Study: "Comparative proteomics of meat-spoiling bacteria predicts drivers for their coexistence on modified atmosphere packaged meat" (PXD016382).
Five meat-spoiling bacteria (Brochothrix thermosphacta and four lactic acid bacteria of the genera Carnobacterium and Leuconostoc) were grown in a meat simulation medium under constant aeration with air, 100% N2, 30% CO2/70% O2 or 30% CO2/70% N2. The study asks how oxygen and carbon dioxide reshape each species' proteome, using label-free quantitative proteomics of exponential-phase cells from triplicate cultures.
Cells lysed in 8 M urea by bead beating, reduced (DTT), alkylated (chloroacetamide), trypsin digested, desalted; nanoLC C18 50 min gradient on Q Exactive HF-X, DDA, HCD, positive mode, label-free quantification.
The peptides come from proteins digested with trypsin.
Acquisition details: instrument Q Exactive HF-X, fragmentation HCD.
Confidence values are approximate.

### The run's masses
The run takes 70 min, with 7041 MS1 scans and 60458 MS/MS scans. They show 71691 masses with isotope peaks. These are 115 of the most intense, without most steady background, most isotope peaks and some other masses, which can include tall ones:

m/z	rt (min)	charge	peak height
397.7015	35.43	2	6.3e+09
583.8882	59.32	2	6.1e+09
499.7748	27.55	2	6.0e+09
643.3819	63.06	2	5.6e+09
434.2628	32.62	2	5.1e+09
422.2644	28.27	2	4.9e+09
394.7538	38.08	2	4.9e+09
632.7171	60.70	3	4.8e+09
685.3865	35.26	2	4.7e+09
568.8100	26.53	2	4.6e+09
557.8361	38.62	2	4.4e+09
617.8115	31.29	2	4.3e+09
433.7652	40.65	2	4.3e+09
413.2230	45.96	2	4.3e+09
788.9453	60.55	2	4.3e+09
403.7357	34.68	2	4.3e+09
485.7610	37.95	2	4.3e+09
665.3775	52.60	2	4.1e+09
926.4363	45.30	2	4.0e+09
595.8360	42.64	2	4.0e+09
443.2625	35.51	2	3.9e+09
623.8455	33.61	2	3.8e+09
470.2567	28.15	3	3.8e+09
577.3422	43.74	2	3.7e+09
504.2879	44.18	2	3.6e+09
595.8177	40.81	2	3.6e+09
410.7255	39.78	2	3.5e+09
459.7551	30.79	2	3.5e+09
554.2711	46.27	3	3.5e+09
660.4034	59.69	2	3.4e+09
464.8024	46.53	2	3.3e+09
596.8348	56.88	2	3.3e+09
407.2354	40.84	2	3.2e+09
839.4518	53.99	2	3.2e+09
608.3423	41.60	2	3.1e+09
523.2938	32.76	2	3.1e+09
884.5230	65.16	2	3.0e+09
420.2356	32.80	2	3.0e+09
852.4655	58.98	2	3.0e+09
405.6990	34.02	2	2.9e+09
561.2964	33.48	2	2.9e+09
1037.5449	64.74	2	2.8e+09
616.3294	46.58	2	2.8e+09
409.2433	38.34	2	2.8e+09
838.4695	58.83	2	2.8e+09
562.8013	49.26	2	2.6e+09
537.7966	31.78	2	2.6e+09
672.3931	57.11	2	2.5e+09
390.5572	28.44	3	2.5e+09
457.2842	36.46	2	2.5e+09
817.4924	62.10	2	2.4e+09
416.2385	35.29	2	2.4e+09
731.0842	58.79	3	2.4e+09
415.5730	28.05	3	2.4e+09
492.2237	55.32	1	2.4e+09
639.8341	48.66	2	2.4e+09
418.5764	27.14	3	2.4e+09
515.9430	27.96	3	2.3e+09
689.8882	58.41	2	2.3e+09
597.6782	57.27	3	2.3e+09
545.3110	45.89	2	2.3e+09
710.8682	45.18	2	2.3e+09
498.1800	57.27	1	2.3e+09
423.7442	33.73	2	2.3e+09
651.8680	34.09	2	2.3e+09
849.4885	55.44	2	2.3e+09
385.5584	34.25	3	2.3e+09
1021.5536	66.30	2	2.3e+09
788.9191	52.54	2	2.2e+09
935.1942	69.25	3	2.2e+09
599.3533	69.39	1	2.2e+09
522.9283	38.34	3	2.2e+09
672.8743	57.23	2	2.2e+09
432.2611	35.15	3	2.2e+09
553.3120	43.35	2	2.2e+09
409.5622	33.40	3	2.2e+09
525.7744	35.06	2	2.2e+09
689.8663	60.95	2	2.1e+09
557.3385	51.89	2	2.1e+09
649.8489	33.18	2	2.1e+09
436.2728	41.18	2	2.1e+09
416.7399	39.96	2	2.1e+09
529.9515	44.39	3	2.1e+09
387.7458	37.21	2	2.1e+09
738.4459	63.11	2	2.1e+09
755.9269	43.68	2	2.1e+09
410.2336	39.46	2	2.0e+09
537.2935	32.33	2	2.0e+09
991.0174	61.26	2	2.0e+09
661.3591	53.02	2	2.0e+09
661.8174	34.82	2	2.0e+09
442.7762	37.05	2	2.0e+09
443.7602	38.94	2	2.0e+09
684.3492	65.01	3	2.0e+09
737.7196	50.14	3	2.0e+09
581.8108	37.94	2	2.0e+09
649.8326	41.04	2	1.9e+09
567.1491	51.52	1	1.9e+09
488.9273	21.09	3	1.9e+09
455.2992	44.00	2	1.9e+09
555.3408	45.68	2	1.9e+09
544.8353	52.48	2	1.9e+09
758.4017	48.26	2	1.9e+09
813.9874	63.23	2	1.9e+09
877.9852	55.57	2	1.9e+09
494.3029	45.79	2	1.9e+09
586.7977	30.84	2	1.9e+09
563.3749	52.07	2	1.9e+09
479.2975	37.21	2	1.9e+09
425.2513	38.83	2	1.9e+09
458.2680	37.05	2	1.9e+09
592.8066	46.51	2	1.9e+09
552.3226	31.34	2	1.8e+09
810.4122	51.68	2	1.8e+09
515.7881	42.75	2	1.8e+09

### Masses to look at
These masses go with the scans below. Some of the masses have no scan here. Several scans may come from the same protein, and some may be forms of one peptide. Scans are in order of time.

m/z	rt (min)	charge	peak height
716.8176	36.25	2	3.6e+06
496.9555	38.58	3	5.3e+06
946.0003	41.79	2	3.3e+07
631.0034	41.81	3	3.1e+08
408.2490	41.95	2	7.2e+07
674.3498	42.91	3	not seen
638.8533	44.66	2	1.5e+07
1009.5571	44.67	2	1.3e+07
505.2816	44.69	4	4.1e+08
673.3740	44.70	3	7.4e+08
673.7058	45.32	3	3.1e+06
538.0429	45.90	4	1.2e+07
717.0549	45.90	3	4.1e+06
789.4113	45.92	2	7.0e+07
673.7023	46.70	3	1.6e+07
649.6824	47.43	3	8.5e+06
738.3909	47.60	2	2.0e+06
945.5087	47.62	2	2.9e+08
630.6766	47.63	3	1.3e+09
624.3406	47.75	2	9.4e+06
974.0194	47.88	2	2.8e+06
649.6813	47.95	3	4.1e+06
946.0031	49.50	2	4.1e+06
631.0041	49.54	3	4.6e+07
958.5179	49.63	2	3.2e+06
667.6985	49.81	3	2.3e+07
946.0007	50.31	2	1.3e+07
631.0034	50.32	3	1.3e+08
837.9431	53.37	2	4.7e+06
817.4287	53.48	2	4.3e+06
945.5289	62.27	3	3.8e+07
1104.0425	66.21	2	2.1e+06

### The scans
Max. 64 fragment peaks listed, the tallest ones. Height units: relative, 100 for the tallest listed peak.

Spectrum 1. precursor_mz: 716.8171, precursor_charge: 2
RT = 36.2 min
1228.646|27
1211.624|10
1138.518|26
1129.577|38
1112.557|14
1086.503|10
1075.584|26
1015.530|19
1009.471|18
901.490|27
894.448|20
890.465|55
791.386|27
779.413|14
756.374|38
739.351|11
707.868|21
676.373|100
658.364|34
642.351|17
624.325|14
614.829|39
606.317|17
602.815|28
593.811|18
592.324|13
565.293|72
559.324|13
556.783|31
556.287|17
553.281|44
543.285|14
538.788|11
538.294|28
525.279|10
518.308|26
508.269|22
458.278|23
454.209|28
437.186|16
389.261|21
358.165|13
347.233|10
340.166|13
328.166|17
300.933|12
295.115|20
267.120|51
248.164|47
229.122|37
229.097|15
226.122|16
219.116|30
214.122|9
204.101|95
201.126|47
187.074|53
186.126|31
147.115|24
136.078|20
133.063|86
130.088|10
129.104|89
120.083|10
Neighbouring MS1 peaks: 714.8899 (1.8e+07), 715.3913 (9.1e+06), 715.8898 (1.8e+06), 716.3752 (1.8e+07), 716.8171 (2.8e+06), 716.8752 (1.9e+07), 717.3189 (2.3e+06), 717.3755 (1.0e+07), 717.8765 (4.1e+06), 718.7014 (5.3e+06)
Identified fragments:
458.278 → y4
559.324 → y5
779.413 → y7
894.448 → y8
1009.471 → y9
1138.518 → y10
295.115 → b2
267.120 → a2
136.078 → immonium Y
First choice: YMEDN[+0.9840]GYTPVSR
Conf.: 90%
Protein: Putative disulfide oxidoreductase YuzD (BTBSAS_220036, A0A2X0S6Z3)

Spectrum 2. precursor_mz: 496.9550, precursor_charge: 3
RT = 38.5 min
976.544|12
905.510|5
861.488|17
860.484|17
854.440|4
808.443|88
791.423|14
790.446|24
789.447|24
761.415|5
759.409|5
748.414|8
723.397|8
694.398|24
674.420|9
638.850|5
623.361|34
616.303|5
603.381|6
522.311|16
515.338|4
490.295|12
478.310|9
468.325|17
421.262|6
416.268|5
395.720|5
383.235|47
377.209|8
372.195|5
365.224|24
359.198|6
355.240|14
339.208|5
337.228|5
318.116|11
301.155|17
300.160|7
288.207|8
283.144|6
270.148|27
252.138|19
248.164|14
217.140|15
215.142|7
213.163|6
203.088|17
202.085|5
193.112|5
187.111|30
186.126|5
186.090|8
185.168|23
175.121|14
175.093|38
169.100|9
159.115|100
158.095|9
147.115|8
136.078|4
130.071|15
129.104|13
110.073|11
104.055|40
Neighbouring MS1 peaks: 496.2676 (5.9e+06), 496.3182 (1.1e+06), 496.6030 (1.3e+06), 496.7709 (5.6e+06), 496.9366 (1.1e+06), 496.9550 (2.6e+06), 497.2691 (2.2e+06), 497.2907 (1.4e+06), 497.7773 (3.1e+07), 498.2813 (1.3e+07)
Identified fragments:
147.115 → y1
905.510 → y8
976.544 → y9
638.850 → y12²⁺
213.163 → b2
129.104 → y1-H2O
185.168 → a2
First choice: LVNSVAEATELSKK
Conf.: 50%
Protein: HU family DNA-binding protein (hbs, A0A1D2JWY2), if the peptide is right

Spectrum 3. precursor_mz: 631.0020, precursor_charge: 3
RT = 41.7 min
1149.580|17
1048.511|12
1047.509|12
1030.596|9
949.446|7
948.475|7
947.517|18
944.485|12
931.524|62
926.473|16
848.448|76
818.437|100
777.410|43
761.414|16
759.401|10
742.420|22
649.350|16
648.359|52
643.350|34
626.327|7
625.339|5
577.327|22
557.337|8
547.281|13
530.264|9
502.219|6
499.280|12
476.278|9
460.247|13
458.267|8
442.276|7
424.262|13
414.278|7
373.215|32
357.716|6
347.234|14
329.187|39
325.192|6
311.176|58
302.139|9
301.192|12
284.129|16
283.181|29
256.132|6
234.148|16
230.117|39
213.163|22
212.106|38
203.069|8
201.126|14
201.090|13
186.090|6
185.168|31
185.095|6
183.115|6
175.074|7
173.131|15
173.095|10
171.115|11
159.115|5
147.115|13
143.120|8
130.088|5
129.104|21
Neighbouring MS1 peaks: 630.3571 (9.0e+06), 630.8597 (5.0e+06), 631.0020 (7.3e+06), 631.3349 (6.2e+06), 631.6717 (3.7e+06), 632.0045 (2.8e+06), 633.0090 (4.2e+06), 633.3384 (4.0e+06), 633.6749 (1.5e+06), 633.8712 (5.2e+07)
Identified fragments:
147.115 → y1
234.148 → y2
347.234 → y3
476.278 → y4
577.327 → y5
648.359 → y6
777.410 → y7
848.448 → y8
947.517 → y9
1149.580 → y11
186.090 → b2
530.264 → b5
643.350 → b6
742.420 → b7
944.485 → b9
129.104 → y1-H2O
130.088 → y1-NH3
458.267 → y4-H2O
759.401 → y7-H2O
625.339 → b6-H2O
626.327 → b6-NH3
926.473 → b9-H2O
284.129 → VN[+0.9840]S-H2O internal
302.139 → VN[+0.9840]S internal
First choice: ANKTDLVN[+0.9840]SVAEATELSK
Conf.: 95%
Protein: HU family DNA-binding protein (hbs, A0A1D2JWY2)

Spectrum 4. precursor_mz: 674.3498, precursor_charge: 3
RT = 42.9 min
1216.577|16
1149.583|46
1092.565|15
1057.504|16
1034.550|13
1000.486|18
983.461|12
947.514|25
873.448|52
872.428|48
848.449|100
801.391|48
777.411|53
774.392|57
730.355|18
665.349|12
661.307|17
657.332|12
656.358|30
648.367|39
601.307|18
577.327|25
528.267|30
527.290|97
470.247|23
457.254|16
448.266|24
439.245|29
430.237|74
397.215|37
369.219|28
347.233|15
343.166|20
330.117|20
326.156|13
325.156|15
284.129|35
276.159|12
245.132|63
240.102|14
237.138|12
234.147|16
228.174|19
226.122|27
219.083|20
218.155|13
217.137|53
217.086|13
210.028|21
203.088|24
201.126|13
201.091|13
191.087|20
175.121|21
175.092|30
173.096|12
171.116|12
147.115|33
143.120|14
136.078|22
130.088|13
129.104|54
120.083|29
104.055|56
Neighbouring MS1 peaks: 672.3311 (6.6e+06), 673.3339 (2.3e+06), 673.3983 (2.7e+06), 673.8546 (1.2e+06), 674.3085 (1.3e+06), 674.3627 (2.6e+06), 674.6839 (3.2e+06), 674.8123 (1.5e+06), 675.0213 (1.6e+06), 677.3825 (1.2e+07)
Compared with scan 3, this peptide measures about 130.04 Da heavier. The peaks in common include scan 3's y1, y2, y3, y5, y6, y7, y8 and y9.
Identified fragments:
147.115 → y1
234.147 → y2
347.233 → y3
577.327 → y5
648.367 → y6
777.411 → y7
848.449 → y8
947.514 → y9
1034.550 → y10
203.088 → b2
661.307 → b6
774.392 → b7
129.104 → y1-H2O
130.088 → y1-NH3
528.267 → b5-H2O
1057.504 → b10-NH3
175.092 → a2
104.055 → immonium M
First choice: MANKTDLVNSVAEATELSK
Conf.: 90%
Protein: HU family DNA-binding protein (hbs, A0A1D2JWY2)

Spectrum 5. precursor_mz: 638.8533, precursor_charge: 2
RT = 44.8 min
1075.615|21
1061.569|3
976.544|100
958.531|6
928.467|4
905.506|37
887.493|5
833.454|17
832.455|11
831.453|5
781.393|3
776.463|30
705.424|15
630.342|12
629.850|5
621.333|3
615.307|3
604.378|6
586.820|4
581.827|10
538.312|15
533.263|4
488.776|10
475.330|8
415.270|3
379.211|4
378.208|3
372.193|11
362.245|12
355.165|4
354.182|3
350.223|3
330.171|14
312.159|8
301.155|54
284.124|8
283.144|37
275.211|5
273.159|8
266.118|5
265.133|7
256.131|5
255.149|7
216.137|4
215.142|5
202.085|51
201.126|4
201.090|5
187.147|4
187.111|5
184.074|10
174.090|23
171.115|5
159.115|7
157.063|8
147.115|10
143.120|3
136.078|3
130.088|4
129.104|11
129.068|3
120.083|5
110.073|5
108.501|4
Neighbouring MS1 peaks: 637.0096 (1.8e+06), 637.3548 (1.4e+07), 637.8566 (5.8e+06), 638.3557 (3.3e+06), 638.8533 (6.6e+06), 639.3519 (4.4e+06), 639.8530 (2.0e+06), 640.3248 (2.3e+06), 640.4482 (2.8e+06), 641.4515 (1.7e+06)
Identified fragments:
147.115 → y1
275.211 → y2
362.245 → y3
475.330 → y4
604.378 → y5
705.424 → y6
776.463 → y7
905.506 → y8
976.544 → y9
488.776 → y9²⁺
1075.615 → y10
538.312 → y10²⁺
581.827 → y11²⁺
202.085 → b2
301.155 → b3
372.193 → b4
129.104 → y1-H2O
130.088 → y1-NH3
887.493 → y8-H2O
958.531 → y9-H2O
184.074 → b2-H2O
283.144 → b3-H2O
354.182 → b4-H2O
355.165 → b4-NH3
174.090 → a2
273.159 → a3
629.850 → precursor-H2O²⁺
630.342 → precursor-NH3²⁺
143.120 → VA-CO internal
159.115 → SV-CO internal
171.115 → VA internal
187.111 → SV internal
201.090 → AE internal
201.126 → LS internal
216.137 → SK internal
312.159 → ELS-H2O internal
330.171 → ELS internal
First choice: NSVAEATELSKK
Conf.: 99%
Protein: HU family DNA-binding protein (hbs, A0A1D2JWY2)

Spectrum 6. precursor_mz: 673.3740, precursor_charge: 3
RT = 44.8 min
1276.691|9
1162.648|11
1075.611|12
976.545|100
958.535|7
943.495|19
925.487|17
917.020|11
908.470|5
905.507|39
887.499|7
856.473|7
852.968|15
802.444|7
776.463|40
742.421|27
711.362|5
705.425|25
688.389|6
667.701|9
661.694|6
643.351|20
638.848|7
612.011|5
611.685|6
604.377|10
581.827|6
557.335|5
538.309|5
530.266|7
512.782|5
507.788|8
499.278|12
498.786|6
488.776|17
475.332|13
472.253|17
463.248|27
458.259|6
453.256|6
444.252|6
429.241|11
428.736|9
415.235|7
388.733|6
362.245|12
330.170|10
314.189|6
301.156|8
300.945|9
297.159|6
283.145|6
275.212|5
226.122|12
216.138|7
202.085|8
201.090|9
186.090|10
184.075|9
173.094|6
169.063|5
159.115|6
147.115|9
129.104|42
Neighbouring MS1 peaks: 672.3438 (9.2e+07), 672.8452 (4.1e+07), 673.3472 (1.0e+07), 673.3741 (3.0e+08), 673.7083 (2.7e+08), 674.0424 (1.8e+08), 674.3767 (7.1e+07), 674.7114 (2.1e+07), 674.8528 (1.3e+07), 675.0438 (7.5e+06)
Relative to scan 5, the neutral mass is about 741.41 Da heavier. Shared peaks include that scan's y6, y7, y8, y9, y9²⁺, y10, y10²⁺ and y11²⁺. Shifted by that mass: that scan's b2 to 943.495 (b9 here).
Identified fragments:
147.115 → y1
275.212 → y2
362.245 → y3
475.332 → y4
604.377 → y5
705.425 → y6
776.463 → y7
388.733 → y7²⁺
905.507 → y8
453.256 → y8²⁺
976.545 → y9
488.776 → y9²⁺
1075.611 → y10
538.309 → y10²⁺
1162.648 → y11
581.827 → y11²⁺
1276.691 → y12
638.848 → y12²⁺
688.389 → y13²⁺
802.444 → y15²⁺
852.968 → y16²⁺
917.020 → y17²⁺
186.090 → b2
314.189 → b3
415.235 → b4
530.266 → b5
643.351 → b6
742.421 → b7
856.473 → b8
428.736 → b8²⁺
943.495 → b9
472.253 → b9²⁺
129.104 → y1-H2O
887.499 → y8-H2O
444.252 → y8-H2O²⁺
958.535 → y9-H2O
169.063 → b2-NH3
297.159 → b3-NH3
925.487 → b9-H2O
463.248 → b9-H2O²⁺
512.782 → b10-H2O²⁺
667.701 → precursor-NH3³⁺
173.094 → AT internal
184.075 → NS-H2O internal
201.090 → AE internal
202.085 → NS internal
216.138 → SK internal
283.145 → VNS-H2O internal
301.156 → VNS internal
330.170 → TDL internal
429.241 → TDLV internal
First choice: ANKTDLVNSVAEATELSKK
Conf.: 99%
Protein: HU family DNA-binding protein (hbs, A0A1D2JWY2)

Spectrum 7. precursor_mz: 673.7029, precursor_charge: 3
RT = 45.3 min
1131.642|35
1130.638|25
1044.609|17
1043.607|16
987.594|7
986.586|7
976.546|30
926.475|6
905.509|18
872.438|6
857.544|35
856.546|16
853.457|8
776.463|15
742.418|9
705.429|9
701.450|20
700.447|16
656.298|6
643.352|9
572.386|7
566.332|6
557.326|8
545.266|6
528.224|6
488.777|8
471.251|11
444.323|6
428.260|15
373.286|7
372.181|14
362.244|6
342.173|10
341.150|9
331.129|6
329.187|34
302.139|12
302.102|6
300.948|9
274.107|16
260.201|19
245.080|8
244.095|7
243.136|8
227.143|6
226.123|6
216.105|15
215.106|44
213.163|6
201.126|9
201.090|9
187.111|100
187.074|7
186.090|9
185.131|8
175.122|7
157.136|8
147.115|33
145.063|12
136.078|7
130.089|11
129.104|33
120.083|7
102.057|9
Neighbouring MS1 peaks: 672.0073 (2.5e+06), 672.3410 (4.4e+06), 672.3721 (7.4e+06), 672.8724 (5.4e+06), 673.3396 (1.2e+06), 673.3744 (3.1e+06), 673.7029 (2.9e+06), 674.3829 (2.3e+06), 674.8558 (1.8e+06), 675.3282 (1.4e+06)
Relative to scan 6, this peptide measures about 0.99 Da heavier. Shared peaks include that scan's b7, y1, y3, y6, y7, y8, y9 and y9²⁺. Shifted by that mass, divided by the ion's charge: that scan's y16²⁺ to 853.457.
Identified fragments:
147.115 → y1
362.244 → y3
705.429 → y6
776.463 → y7
905.509 → y8
976.546 → y9
488.777 → y9²⁺
853.457 → y16²⁺
186.090 → b2
643.352 → b6
742.418 → b7
129.104 → y1-H2O
130.089 → y1-NH3
926.475 → b9-H2O
102.057 → immonium E
First choice: ANKTDLVN[+0.9840]SVAEATELSKK
Conf.: 95%
Protein: HU family DNA-binding protein (hbs, A0A1D2JWY2)

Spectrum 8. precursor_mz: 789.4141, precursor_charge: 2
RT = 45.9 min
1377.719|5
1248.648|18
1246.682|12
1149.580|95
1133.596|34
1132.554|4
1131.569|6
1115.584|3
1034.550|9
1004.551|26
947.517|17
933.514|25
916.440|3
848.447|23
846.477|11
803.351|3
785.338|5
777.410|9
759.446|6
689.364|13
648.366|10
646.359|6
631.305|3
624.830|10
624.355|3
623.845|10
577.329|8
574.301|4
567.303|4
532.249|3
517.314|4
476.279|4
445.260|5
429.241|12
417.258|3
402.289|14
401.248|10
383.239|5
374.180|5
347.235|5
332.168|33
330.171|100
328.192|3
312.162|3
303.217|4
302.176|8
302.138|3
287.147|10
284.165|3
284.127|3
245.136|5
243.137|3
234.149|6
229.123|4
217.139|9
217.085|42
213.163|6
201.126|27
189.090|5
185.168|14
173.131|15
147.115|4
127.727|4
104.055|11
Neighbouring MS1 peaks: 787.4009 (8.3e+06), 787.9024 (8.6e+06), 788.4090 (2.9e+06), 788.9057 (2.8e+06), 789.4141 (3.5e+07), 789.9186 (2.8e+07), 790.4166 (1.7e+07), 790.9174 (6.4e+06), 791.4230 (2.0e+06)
Against scan 3, the neutral mass is about 313.17 Da lighter. The peaks in common include scan 3's y3, y4, y5, y6, y7, y8, y9 and y11. Moved by the same mass: that scan's b6 to 330.171 (b3 here), b7 to 429.241 (b4 here), b9 to 631.305 (b6 here).
Identified fragments:
147.115 → y1
234.149 → y2
347.235 → y3
476.279 → y4
577.329 → y5
648.366 → y6
777.410 → y7
848.447 → y8
947.517 → y9
1034.550 → y10
1149.580 → y11
1248.648 → y12
624.830 → y12²⁺
217.085 → b2
330.171 → b3
429.241 → b4
631.305 → b6
1131.569 → y11-H2O
1132.554 → y11-NH3
312.162 → b3-H2O
189.090 → a2
302.176 → a3
401.248 → a4
173.131 → LS-CO internal
185.168 → LV-CO internal
201.126 → LS internal
213.163 → LV internal
229.123 → DL internal
243.137 → EL internal
284.127 → VN[+0.9840]S-H2O internal
302.138 → VN[+0.9840]S internal
328.192 → DLV internal
First choice: TDLVN[+0.9840]SVAEATELSK
Conf.: 99%
Protein: HU family DNA-binding protein (hbs, A0A1D2JWY2)

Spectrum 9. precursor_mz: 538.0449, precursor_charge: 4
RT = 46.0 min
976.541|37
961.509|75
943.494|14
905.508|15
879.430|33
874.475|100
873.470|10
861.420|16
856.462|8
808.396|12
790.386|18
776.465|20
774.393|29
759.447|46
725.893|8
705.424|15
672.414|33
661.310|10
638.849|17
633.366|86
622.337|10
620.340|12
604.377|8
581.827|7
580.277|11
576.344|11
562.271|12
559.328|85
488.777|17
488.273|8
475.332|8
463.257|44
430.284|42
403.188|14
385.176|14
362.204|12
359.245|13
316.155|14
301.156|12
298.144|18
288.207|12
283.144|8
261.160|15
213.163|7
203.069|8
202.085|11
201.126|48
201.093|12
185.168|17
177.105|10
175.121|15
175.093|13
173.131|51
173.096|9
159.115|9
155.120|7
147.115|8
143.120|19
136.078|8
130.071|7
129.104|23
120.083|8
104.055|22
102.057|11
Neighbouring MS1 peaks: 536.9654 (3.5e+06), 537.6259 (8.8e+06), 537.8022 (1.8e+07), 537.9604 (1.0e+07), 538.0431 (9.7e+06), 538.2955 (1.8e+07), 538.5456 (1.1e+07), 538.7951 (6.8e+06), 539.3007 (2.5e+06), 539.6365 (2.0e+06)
Against scan 4, this peptide measures about 128.12 Da heavier. The peaks in common include that scan's b6, b7 and y1.
Identified fragments:
147.115 → y1
475.332 → y4
159.115 → y4³⁺
604.377 → y5
705.424 → y6
776.465 → y7
905.508 → y8
976.541 → y9
488.777 → y9²⁺
581.827 → y11²⁺
638.849 → y12²⁺
661.310 → b6
774.393 → b7
873.470 → b8
129.104 → y1-H2O
175.093 → a2
102.057 → immonium E
104.055 → immonium M
First choice: MANKTDLVNSVAEATELSKK
Conf.: 99%
Protein: HU family DNA-binding protein (hbs, A0A1D2JWY2)
Another precursor seems to contribute: LSDSLEAALR (2+, m/z 537.80): y1 175.121, b2 201.126, y2 288.207, b3 316.155, y3 359.245, b4 403.188, y4 430.284, y5 559.328, y6 672.414, y7 759.447, y8 874.475, y9 961.509

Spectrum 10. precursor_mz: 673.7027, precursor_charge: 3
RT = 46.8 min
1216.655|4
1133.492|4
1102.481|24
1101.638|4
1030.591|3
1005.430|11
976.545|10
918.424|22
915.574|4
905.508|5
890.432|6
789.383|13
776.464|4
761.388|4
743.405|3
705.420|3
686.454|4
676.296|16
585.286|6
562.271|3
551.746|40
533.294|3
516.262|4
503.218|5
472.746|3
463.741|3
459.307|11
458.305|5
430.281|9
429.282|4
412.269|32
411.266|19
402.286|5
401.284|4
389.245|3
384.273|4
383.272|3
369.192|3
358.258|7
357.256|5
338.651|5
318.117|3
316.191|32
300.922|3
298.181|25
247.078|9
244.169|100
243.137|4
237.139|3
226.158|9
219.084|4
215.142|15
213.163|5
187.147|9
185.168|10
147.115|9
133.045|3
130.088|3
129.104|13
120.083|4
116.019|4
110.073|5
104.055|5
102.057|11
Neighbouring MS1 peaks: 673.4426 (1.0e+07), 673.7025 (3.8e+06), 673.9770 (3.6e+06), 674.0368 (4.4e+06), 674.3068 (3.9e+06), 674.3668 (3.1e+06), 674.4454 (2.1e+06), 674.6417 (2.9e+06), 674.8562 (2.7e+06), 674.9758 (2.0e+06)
Same precursor as scan 7. A modification may sit on another residue here, which would move the fragments between the two sites. Recurring here: scan 7's y1, y6, y7, y8 and y9.
Identified fragments:
147.115 → y1
705.420 → y6
776.464 → y7
905.508 → y8
976.545 → y9
743.405 → b7
472.746 → b9²⁺
129.104 → y1-H2O
130.088 → y1-NH3
458.305 → y4-NH3
463.741 → b9-H2O²⁺
102.057 → immonium E
First choice: AN[+0.9840]KTDLVNSVAEATELSKK
Conf.: 80%
Protein: HU family DNA-binding protein (hbs, A0A1D2JWY2), if the peptide is right

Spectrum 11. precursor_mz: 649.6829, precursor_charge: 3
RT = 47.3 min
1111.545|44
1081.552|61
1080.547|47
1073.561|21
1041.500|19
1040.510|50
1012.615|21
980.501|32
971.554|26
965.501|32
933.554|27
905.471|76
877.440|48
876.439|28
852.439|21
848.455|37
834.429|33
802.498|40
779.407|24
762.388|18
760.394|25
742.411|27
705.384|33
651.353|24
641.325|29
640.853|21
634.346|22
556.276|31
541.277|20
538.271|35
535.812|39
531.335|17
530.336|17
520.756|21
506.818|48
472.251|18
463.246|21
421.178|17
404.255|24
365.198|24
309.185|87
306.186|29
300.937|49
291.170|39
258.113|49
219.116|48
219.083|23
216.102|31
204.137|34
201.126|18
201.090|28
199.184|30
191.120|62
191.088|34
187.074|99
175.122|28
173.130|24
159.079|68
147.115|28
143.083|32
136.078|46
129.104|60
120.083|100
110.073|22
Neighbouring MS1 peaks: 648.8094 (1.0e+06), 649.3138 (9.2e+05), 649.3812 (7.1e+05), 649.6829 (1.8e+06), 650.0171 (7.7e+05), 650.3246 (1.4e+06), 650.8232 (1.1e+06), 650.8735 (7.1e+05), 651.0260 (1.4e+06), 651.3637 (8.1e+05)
Identified fragments: nothing assigned
First choice: unknown

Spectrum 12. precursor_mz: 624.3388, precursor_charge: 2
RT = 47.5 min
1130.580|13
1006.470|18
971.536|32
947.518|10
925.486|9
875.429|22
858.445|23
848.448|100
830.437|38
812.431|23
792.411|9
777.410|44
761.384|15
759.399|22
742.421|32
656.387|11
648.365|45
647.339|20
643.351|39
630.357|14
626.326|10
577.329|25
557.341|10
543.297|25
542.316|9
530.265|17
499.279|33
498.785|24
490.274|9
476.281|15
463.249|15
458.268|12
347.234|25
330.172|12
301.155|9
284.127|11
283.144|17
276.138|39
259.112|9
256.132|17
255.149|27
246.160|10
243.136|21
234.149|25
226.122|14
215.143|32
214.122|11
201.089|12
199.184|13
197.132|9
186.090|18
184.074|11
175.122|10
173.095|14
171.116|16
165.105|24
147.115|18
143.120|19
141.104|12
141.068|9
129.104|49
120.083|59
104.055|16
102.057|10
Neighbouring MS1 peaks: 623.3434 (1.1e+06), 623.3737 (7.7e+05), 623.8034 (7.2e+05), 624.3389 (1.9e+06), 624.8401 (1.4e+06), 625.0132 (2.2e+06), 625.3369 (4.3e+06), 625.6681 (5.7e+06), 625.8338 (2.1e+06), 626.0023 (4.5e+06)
Against scan 4, this peptide measures about 773.36 Da lighter. Recurring here: scan 4's y1, y2, y3, y5, y6, y7, y8 and y9.
Identified fragments:
147.115 → y1
234.149 → y2
347.234 → y3
476.281 → y4
577.329 → y5
648.365 → y6
777.410 → y7
848.448 → y8
947.518 → y9
214.122 → b2
301.155 → b3
129.104 → y1-H2O
458.268 → y4-H2O
630.357 → y6-H2O
759.399 → y7-H2O
830.437 → y8-H2O
1130.580 → y11-H2O
283.144 → b3-H2O
284.127 → b3-NH3
330.172 → ELS internal
102.057 → immonium E
First choice: VNSVAEATELSK
Conf.: 99%
Protein: HU family DNA-binding protein (hbs, A0A1D2JWY2)

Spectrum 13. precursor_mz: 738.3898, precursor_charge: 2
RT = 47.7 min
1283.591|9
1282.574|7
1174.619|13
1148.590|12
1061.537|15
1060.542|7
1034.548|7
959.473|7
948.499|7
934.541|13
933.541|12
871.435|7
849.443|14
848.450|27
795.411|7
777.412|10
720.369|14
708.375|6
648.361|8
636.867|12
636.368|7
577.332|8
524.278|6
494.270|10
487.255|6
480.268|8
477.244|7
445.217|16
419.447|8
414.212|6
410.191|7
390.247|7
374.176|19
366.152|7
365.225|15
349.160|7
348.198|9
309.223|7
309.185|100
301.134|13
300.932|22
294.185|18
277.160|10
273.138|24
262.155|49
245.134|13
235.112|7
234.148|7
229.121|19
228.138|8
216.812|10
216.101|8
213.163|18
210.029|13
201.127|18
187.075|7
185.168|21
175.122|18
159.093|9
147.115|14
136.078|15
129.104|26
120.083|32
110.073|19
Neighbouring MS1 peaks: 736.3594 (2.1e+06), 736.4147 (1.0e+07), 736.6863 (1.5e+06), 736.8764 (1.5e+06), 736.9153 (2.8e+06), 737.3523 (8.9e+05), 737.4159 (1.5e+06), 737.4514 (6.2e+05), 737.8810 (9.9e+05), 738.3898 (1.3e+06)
Relative to scan 12, the neutral mass is about 228.10 Da heavier. Recurring here: that scan's y1, y2, y5, y6, y7 and y8.
Identified fragments:
147.115 → y1
234.148 → y2
577.332 → y5
648.361 → y6
777.412 → y7
848.450 → y8
1034.548 → y10
1148.590 → y11
229.121 → b2
129.104 → y1-H2O
201.127 → a2
First choice: DLVNSVAEATELSK
Conf.: 90%
Protein: HU family DNA-binding protein (hbs, A0A1D2JWY2)

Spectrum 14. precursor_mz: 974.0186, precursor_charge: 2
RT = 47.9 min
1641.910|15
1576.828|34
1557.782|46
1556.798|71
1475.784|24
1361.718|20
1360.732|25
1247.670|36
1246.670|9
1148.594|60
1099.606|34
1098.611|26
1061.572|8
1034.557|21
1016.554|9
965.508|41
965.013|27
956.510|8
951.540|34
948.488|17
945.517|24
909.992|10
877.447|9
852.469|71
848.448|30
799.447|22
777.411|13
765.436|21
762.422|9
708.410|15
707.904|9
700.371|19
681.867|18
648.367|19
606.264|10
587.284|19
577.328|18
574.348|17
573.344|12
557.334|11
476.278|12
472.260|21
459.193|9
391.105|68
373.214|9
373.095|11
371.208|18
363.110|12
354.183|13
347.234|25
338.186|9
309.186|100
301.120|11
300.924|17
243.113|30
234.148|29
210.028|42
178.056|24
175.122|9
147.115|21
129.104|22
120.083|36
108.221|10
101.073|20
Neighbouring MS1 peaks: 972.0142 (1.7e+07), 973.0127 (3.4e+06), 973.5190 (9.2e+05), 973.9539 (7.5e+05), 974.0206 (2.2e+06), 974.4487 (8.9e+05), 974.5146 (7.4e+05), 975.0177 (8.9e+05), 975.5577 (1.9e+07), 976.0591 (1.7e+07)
Against scan 3, this peptide measures about 56.04 Da heavier. Shared peaks include scan 3's y1, y2, y3, y4, y5, y6, y7 and y8.
Identified fragments:
147.115 → y1
234.148 → y2
347.234 → y3
476.278 → y4
577.328 → y5
648.367 → y6
777.411 → y7
848.448 → y8
1034.557 → y10
1148.594 → y11
1247.670 → y12
1360.732 → y13
1475.784 → y14
1576.828 → y15
909.992 → y17²⁺
243.113 → b2
371.208 → b3
472.260 → b4
587.284 → b5
700.371 → b6
799.447 → b7
1099.606 → b10
129.104 → y1-H2O
1016.554 → y10-H2O
354.183 → b3-NH3
101.073 → a1
965.013 → precursor-H2O²⁺
965.508 → precursor-NH3²⁺
First choice: [+57.0215]-ANKTDLVNSVAEATELSK
Conf.: 85%
Protein: HU family DNA-binding protein (hbs, A0A1D2JWY2)

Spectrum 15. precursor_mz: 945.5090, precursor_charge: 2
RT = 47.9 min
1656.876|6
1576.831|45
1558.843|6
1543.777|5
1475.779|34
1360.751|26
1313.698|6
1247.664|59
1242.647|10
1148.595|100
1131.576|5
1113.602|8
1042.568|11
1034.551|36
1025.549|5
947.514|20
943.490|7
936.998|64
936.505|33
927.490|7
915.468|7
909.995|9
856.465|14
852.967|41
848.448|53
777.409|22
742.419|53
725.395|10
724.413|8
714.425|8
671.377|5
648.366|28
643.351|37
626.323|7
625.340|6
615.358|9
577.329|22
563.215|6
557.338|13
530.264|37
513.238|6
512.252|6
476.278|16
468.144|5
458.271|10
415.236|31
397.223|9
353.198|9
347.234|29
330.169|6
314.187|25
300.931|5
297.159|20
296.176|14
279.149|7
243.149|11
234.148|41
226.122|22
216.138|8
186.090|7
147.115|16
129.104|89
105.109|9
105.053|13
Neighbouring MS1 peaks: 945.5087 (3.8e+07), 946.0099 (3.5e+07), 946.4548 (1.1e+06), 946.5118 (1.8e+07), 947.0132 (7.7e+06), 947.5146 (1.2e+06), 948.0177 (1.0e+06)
Compared with scan 14, the neutral mass is about 57.02 Da lighter. Shared peaks include that scan's y8, y10, y11, y12, y13, y14, y15 and y17²⁺. Moved by the same mass: that scan's b2 to 186.090, b3 to 314.187, b4 to 415.236, b5 to 530.264, b6 to 643.351.
Identified fragments:
147.115 → y1
234.148 → y2
347.234 → y3
476.278 → y4
577.329 → y5
648.366 → y6
777.409 → y7
848.448 → y8
947.514 → y9
1034.551 → y10
1148.595 → y11
1247.664 → y12
1360.751 → y13
1475.779 → y14
1576.831 → y15
852.967 → y16²⁺
909.995 → y17²⁺
186.090 → b2
314.187 → b3
415.236 → b4
530.264 → b5
643.351 → b6
742.419 → b7
856.465 → b8
943.490 → b9
1042.568 → b10
1113.602 → b11
1242.647 → b12
1313.698 → b13
1543.777 → b15
1656.876 → b16
129.104 → y1-H2O
216.138 → y2-H2O
458.271 → y4-H2O
1131.576 → y11-NH3
296.176 → b3-H2O
297.159 → b3-NH3
397.223 → b4-H2O
512.252 → b5-H2O
513.238 → b5-NH3
625.340 → b6-H2O
626.323 → b6-NH3
724.413 → b7-H2O
725.395 → b7-NH3
1025.549 → b10-NH3
615.358 → a6
714.425 → a7
936.505 → precursor-H2O²⁺
936.998 → precursor-NH3²⁺
243.149 → NK internal
330.169 → TDL internal
First choice: ANKTDLVNSVAEATELSK
Conf.: 99%
Protein: HU family DNA-binding protein (hbs, A0A1D2JWY2)

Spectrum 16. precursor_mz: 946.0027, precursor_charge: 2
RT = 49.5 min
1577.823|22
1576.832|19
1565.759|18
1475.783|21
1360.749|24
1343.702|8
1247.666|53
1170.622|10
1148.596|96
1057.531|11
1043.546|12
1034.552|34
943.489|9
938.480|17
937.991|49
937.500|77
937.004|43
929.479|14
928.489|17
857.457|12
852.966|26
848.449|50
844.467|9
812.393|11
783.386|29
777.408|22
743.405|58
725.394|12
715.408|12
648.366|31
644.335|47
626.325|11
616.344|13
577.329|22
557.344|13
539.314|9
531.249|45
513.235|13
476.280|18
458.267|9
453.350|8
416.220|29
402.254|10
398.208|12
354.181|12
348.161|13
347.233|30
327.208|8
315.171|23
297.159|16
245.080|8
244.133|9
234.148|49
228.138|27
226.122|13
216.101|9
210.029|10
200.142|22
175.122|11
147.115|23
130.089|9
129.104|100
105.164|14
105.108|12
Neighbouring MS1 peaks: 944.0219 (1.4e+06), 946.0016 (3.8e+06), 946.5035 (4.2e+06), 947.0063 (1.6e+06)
The same neutral mass as scan 3, in a different charge state, but 8 min later. A modification may sit on another residue here, which would move the fragments between the two sites. Shared peaks include that scan's y1, y2, y3, y4, y5, y6, y7 and y8.
Identified fragments:
147.115 → y1
234.148 → y2
347.233 → y3
476.280 → y4
577.329 → y5
648.366 → y6
777.408 → y7
848.449 → y8
1034.552 → y10
1148.596 → y11
1247.666 → y12
1360.749 → y13
1475.783 → y14
1576.832 → y15
852.966 → y16²⁺
315.171 → b3
416.220 → b4
531.249 → b5
644.335 → b6
743.405 → b7
857.457 → b8
1043.546 → b10
129.104 → y1-H2O
130.089 → y1-NH3
458.267 → y4-H2O
297.159 → b3-H2O
398.208 → b4-H2O
513.235 → b5-H2O
626.325 → b6-H2O
725.394 → b7-H2O
715.408 → a7
937.004 → precursor-H2O²⁺
244.133 → N[+0.9840]K internal
327.208 → LVN internal
937.500 → precursor-H2O²⁺ iso1
1577.823 → y15 iso1
First choice: AN[+0.9840]KTDLVNSVAEATELSK
Conf.: 98%
Protein: HU family DNA-binding protein (hbs, A0A1D2JWY2)

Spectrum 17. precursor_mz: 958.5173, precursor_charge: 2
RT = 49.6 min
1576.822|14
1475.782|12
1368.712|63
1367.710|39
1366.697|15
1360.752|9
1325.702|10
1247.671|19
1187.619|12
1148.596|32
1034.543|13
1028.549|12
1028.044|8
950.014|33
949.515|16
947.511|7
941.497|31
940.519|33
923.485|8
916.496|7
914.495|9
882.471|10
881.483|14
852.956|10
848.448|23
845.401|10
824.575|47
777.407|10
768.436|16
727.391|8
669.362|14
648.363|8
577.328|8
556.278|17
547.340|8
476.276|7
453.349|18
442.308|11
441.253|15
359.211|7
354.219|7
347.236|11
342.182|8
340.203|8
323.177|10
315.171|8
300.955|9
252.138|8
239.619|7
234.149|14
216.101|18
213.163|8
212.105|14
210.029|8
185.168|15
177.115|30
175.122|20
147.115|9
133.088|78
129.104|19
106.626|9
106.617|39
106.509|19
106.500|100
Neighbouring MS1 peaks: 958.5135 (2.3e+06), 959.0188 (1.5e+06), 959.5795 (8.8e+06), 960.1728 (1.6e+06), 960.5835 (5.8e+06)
Compared with scan 15, the neutral mass is about 26.02 Da heavier. Recurring here: that scan's y9, y10, y11, y12, y13, y14, y15 and y16²⁺. Moved by the same mass: scan 15's b2 to 212.105, b3 to 340.203, b4 to 441.253, b5 to 556.278, b6 to 669.362.
Identified fragments:
147.115 → y1
234.149 → y2
347.236 → y3
476.276 → y4
577.328 → y5
648.363 → y6
777.407 → y7
848.448 → y8
947.511 → y9
1034.543 → y10
1148.596 → y11
1247.671 → y12
1360.752 → y13
1475.782 → y14
1576.822 → y15
852.956 → y16²⁺
212.105 → b2
340.203 → b3
441.253 → b4
556.278 → b5
669.362 → b6
768.436 → b7
882.471 → b8
129.104 → y1-H2O
323.177 → b3-NH3
949.515 → precursor-H2O²⁺
950.014 → precursor-NH3²⁺
First choice: [+26.0157]-ANKTDLVNSVAEATELSK
Conf.: 85%
Protein: HU family DNA-binding protein (hbs, A0A1D2JWY2)

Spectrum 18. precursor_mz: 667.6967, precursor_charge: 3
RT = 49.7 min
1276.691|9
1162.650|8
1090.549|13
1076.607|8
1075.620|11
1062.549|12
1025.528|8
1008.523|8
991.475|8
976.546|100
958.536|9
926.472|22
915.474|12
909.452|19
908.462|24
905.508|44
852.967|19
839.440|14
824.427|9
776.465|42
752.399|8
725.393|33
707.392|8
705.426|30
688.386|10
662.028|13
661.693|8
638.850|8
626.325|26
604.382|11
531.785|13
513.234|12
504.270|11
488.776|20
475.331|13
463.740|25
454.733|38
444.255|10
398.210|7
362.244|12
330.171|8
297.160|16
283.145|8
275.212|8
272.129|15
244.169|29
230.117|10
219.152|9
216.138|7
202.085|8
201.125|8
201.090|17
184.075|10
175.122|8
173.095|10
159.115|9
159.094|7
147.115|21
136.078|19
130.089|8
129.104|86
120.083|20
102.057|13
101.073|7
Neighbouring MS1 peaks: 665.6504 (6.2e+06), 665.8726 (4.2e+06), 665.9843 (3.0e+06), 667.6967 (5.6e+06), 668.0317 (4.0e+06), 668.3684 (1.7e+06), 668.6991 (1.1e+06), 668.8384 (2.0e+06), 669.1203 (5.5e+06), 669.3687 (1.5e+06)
Relative to scan 6, this peptide measures about 17.03 Da lighter. The peaks in common include scan 6's y9, y9²⁺, y10, y11, y12, y12²⁺, y13²⁺ and y16²⁺. Shifted by that mass: that scan's b3 to 297.160, b4 to 398.210, b5 to 513.234, b6 to 626.325, b7 to 725.393.
Identified fragments:
147.115 → y1
275.212 → y2
362.244 → y3
475.331 → y4
705.426 → y6
776.465 → y7
905.508 → y8
976.546 → y9
488.776 → y9²⁺
1075.620 → y10
1162.650 → y11
1276.691 → y12
638.850 → y12²⁺
688.386 → y13²⁺
852.967 → y16²⁺
297.160 → b3
398.210 → b4
513.234 → b5
626.325 → b6
725.393 → b7
839.440 → b8
926.472 → b9
463.740 → b9²⁺
129.104 → y1-H2O
130.089 → y1-NH3
444.255 → y8-H2O²⁺
958.536 → y9-H2O
908.462 → b9-H2O
909.452 → b9-NH3
454.733 → b9-H2O²⁺
1008.523 → b10-NH3
504.270 → b10-H2O²⁺
661.693 → precursor-H2O³⁺
662.028 → precursor-NH3³⁺
173.095 → AT internal
184.075 → NS-H2O internal
201.090 → AE internal
201.125 → LS internal
202.085 → NS internal
216.138 → SK internal
272.129 → AEA internal
330.171 → TDL internal
102.057 → immonium E
First choice: AN[-17.0265]KTDLVNSVAEATELSKK
Conf.: 75%
Protein: HU family DNA-binding protein (hbs, A0A1D2JWY2), if the peptide is right

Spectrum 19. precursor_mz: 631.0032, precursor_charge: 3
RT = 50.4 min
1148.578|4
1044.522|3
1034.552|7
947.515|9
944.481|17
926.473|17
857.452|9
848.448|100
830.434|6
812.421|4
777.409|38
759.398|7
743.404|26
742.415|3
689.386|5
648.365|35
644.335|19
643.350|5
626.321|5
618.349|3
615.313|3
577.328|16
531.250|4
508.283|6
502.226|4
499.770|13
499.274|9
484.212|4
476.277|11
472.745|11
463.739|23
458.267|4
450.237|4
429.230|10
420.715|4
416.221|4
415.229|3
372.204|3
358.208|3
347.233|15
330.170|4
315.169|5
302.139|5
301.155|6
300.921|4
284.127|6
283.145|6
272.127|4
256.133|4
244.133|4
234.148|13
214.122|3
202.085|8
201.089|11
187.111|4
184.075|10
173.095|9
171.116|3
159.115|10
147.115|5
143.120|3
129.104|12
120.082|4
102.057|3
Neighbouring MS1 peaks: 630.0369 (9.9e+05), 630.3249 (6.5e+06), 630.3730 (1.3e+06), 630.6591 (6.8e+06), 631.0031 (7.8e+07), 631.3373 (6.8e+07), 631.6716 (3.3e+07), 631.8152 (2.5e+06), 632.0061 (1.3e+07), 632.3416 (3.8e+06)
Same neutral mass as scan 16, in a different charge state. Recurring here: scan 16's y2, y3, y4, y5, y6, y7, y8 and y10.
Identified fragments:
147.115 → y1
234.148 → y2
347.233 → y3
476.277 → y4
577.328 → y5
648.365 → y6
777.409 → y7
848.448 → y8
947.515 → y9
1034.552 → y10
315.169 → b3
416.221 → b4
531.250 → b5
644.335 → b6
743.404 → b7
372.204 → b7²⁺
857.452 → b8
429.230 → b8²⁺
944.481 → b9
472.745 → b9²⁺
129.104 → y1-H2O
458.267 → y4-H2O
759.398 → y7-H2O
830.434 → y8-H2O
626.321 → b6-H2O
420.715 → b8-NH3²⁺
926.473 → b9-H2O
463.739 → b9-H2O²⁺
143.120 → VA-CO internal
159.115 → SV-CO internal
171.116 → VA internal
173.095 → AT internal
184.075 → NS-H2O internal
187.111 → SV internal
201.089 → AE internal
202.085 → NS internal
214.122 → VN internal
244.133 → N[+0.9840]K internal
272.127 → AEA internal
283.145 → VNS-H2O internal
284.127 → EAT-H2O internal
301.155 → VNS internal
302.139 → EAT internal
330.170 → TDL internal
102.057 → immonium E
First choice: AN[+0.9840]KTDLVNSVAEATELSK
Conf.: 95%
Protein: HU family DNA-binding protein (hbs, A0A1D2JWY2)

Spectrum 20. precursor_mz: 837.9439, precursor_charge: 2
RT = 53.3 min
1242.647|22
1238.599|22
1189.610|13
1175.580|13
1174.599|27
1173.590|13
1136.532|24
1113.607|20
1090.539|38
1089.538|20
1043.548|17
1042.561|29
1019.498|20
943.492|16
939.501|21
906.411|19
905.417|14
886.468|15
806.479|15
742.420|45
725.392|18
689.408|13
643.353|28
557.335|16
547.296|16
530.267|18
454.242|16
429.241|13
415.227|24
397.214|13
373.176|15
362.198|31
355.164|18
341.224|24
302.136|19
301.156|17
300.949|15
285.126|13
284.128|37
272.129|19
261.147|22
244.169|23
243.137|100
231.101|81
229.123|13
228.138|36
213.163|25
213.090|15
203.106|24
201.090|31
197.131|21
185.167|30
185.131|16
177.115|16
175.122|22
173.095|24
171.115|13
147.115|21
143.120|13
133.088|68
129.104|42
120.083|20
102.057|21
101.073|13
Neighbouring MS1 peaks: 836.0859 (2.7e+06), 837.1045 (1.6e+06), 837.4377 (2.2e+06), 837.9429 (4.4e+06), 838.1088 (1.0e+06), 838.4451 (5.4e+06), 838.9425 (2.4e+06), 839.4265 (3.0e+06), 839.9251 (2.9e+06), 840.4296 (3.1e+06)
Compared with scan 15, this peptide measures about 215.13 Da lighter. Recurring here: that scan's b4, b5, b6, b7, b9, b10, b11 and b12. Moved by the same mass: scan 15's y4 to 261.147 (y2 here), y5 to 362.198 (y3 here).
Identified fragments:
261.147 → y2
362.198 → y3
415.227 → b4
530.267 → b5
643.353 → b6
742.420 → b7
943.492 → b9
1042.561 → b10
1113.607 → b11
1242.647 → b12
243.137 → y2-H2O
725.392 → b7-NH3
272.129 → AEA internal
284.128 → EAT-H2O internal
301.156 → VNS internal
302.136 → EAT internal
373.176 → AEAT internal
429.241 → TDLV internal
102.057 → immonium E
First choice: ANKTDLVNSVAEATEL
Conf.: 99%
Protein: HU family DNA-binding protein (hbs, A0A1D2JWY2)

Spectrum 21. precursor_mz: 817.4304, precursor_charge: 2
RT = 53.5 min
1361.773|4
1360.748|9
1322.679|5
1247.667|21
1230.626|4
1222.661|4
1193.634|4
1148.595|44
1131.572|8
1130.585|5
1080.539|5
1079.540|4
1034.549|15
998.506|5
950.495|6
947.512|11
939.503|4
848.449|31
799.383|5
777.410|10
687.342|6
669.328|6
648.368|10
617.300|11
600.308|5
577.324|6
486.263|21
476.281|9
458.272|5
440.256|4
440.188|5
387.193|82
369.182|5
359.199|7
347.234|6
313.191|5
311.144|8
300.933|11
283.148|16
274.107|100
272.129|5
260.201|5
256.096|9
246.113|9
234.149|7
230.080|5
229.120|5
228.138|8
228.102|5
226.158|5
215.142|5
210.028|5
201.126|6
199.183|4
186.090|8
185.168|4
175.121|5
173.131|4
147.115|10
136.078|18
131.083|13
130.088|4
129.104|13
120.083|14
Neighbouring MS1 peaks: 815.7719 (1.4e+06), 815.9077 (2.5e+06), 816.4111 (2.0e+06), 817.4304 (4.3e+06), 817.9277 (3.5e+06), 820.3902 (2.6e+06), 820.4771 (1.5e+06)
Relative to scan 8, the neutral mass is about 56.03 Da heavier. Shared peaks include scan 8's y3, y4, y5, y6, y7, y8, y9 and y10. Shifted by that mass: scan 8's b6 to 687.342.
Identified fragments:
147.115 → y1
234.149 → y2
347.234 → y3
476.281 → y4
577.324 → y5
648.368 → y6
777.410 → y7
848.449 → y8
947.512 → y9
1034.549 → y10
1148.595 → y11
1247.667 → y12
1360.748 → y13
274.107 → b2
387.193 → b3
486.263 → b4
600.308 → b5
687.342 → b6
129.104 → y1-H2O
130.088 → y1-NH3
458.272 → y4-H2O
1130.585 → y11-H2O
1131.572 → y11-NH3
256.096 → b2-H2O
369.182 → b3-H2O
669.328 → b6-H2O
131.083 → a1
246.113 → a2
359.199 → a3
173.131 → LS-CO internal
201.126 → LS internal
229.120 → DL internal
272.129 → AEA internal
First choice: [+57.0215]-TDLVNSVAEATELSK
Conf.: 65%
Alternatives: TD[+57.0215]LVNSVAEATELSK 5%
Protein: HU family DNA-binding protein (hbs, A0A1D2JWY2), if the peptide is right

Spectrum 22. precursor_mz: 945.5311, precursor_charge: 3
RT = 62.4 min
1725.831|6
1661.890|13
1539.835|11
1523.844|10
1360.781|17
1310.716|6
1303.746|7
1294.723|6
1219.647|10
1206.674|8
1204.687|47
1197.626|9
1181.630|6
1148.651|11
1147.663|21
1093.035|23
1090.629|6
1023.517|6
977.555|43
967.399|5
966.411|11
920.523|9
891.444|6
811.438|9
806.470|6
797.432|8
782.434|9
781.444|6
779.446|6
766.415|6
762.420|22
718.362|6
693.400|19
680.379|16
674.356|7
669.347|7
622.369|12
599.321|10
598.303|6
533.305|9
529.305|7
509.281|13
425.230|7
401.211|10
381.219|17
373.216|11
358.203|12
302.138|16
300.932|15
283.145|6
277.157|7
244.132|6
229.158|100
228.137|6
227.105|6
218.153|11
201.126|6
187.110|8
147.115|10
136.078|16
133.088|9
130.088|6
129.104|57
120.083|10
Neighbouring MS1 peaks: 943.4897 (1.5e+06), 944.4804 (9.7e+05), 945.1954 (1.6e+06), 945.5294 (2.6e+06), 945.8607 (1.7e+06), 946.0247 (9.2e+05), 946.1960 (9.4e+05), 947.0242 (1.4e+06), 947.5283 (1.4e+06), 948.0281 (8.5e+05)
Identified fragments:
147.115 → y1
218.153 → y2
381.219 → y3
509.281 → y4
622.369 → y5
693.400 → y6
920.523 → y8
977.555 → y9
1090.629 → y10
1147.663 → y11
1204.687 → y12
187.110 → b2
302.138 → b3
401.211 → b4
529.305 → b5
811.438 → b8
1181.630 → b11
1294.723 → b12
129.104 → y1-H2O
130.088 → y1-NH3
201.126 → y2-NH3
373.216 → a4
228.137 → GIG internal
283.145 → PGQ internal
136.078 → immonium Y
First choice: VSDVKPGQWIAIYGIGGLGNLAIQYAK with an M+3 precursor
Conf.: 99%
Protein: Alcohol dehydrogenase (adhP, A0A2R7ZZ46, Carnobacterium divergens)

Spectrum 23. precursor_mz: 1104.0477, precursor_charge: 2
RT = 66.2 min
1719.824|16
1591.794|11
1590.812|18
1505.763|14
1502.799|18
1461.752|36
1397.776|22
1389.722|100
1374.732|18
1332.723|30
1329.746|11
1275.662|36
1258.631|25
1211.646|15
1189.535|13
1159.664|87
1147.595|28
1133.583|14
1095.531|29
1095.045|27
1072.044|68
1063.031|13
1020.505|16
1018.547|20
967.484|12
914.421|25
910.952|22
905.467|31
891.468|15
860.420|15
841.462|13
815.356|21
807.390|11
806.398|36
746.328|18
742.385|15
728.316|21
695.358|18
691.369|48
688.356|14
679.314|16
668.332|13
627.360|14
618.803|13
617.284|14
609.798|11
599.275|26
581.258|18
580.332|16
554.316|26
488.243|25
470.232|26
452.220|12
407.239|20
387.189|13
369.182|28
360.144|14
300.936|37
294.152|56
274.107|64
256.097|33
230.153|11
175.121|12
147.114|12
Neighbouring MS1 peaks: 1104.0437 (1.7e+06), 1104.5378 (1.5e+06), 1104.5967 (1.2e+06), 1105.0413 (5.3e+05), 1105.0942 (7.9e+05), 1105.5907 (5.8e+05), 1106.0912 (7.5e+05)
Identified fragments: nothing assigned
First choice: unknown

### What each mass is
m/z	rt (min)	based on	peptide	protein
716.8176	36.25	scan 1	YMEDN[+0.9840]GYTPVSR	Putative disulfide oxidoreductase YuzD (A0A2X0S6Z3)
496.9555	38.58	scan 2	LVNSVAEATELSKK (uncertain)	hbs, if the peptide is right
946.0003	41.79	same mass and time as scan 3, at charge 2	ANKTDLVN[+0.9840]SVAEATELSK	hbs
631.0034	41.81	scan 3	ANKTDLVN[+0.9840]SVAEATELSK	hbs
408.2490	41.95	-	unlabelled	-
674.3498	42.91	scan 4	MANKTDLVNSVAEATELSK	hbs
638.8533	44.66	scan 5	NSVAEATELSKK	hbs
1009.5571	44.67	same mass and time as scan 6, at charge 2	ANKTDLVNSVAEATELSKK	hbs
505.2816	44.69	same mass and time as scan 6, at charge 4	ANKTDLVNSVAEATELSKK	hbs
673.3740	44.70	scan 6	ANKTDLVNSVAEATELSKK	hbs
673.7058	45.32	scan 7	ANKTDLVN[+0.9840]SVAEATELSKK	hbs
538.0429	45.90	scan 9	MANKTDLVNSVAEATELSKK	hbs
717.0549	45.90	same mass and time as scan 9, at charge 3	MANKTDLVNSVAEATELSKK	hbs
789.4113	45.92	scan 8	TDLVN[+0.9840]SVAEATELSK	hbs
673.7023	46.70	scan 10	AN[+0.9840]KTDLVNSVAEATELSKK (uncertain)	hbs, if the peptide is right
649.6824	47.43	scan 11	unlabelled	-
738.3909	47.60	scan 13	DLVNSVAEATELSK	hbs
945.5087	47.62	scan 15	ANKTDLVNSVAEATELSK	hbs
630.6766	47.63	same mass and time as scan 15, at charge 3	ANKTDLVNSVAEATELSK	hbs
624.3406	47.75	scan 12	VNSVAEATELSK	hbs
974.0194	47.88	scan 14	[+57.0215]-ANKTDLVNSVAEATELSK	hbs
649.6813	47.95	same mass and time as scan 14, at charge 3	[+57.0215]-ANKTDLVNSVAEATELSK	hbs
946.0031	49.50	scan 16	AN[+0.9840]KTDLVNSVAEATELSK	hbs
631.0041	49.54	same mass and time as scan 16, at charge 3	AN[+0.9840]KTDLVNSVAEATELSK	hbs
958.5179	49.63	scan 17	[+26.0157]-ANKTDLVNSVAEATELSK	hbs
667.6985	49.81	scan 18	AN[-17.0265]KTDLVNSVAEATELSKK (uncertain)	hbs, if the peptide is right
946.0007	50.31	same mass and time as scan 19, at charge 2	AN[+0.9840]KTDLVNSVAEATELSK	hbs
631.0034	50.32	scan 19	AN[+0.9840]KTDLVNSVAEATELSK	hbs
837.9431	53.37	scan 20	ANKTDLVNSVAEATEL	hbs
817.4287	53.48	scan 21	[+57.0215]-TDLVNSVAEATELSK (uncertain)	hbs, if the peptide is right
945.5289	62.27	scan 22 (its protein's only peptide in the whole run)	VSDVKPGQWIAIYGIGGLGNLAIQYAK with an M+3 precursor	adhP (rests on one peptide)
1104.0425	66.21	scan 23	unlabelled	-

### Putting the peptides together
- Scans 3, 4, 5, 6, 7, 8, 9, 12, 13, 14, 15, 16, 17, 19 and 20: 9 peptides of HU family DNA-binding protein (hbs, A0A1D2JWY2). These scans cover residues 1-20 of its 91 residues. Scans 2, 10, 18 and 21 may belong here too.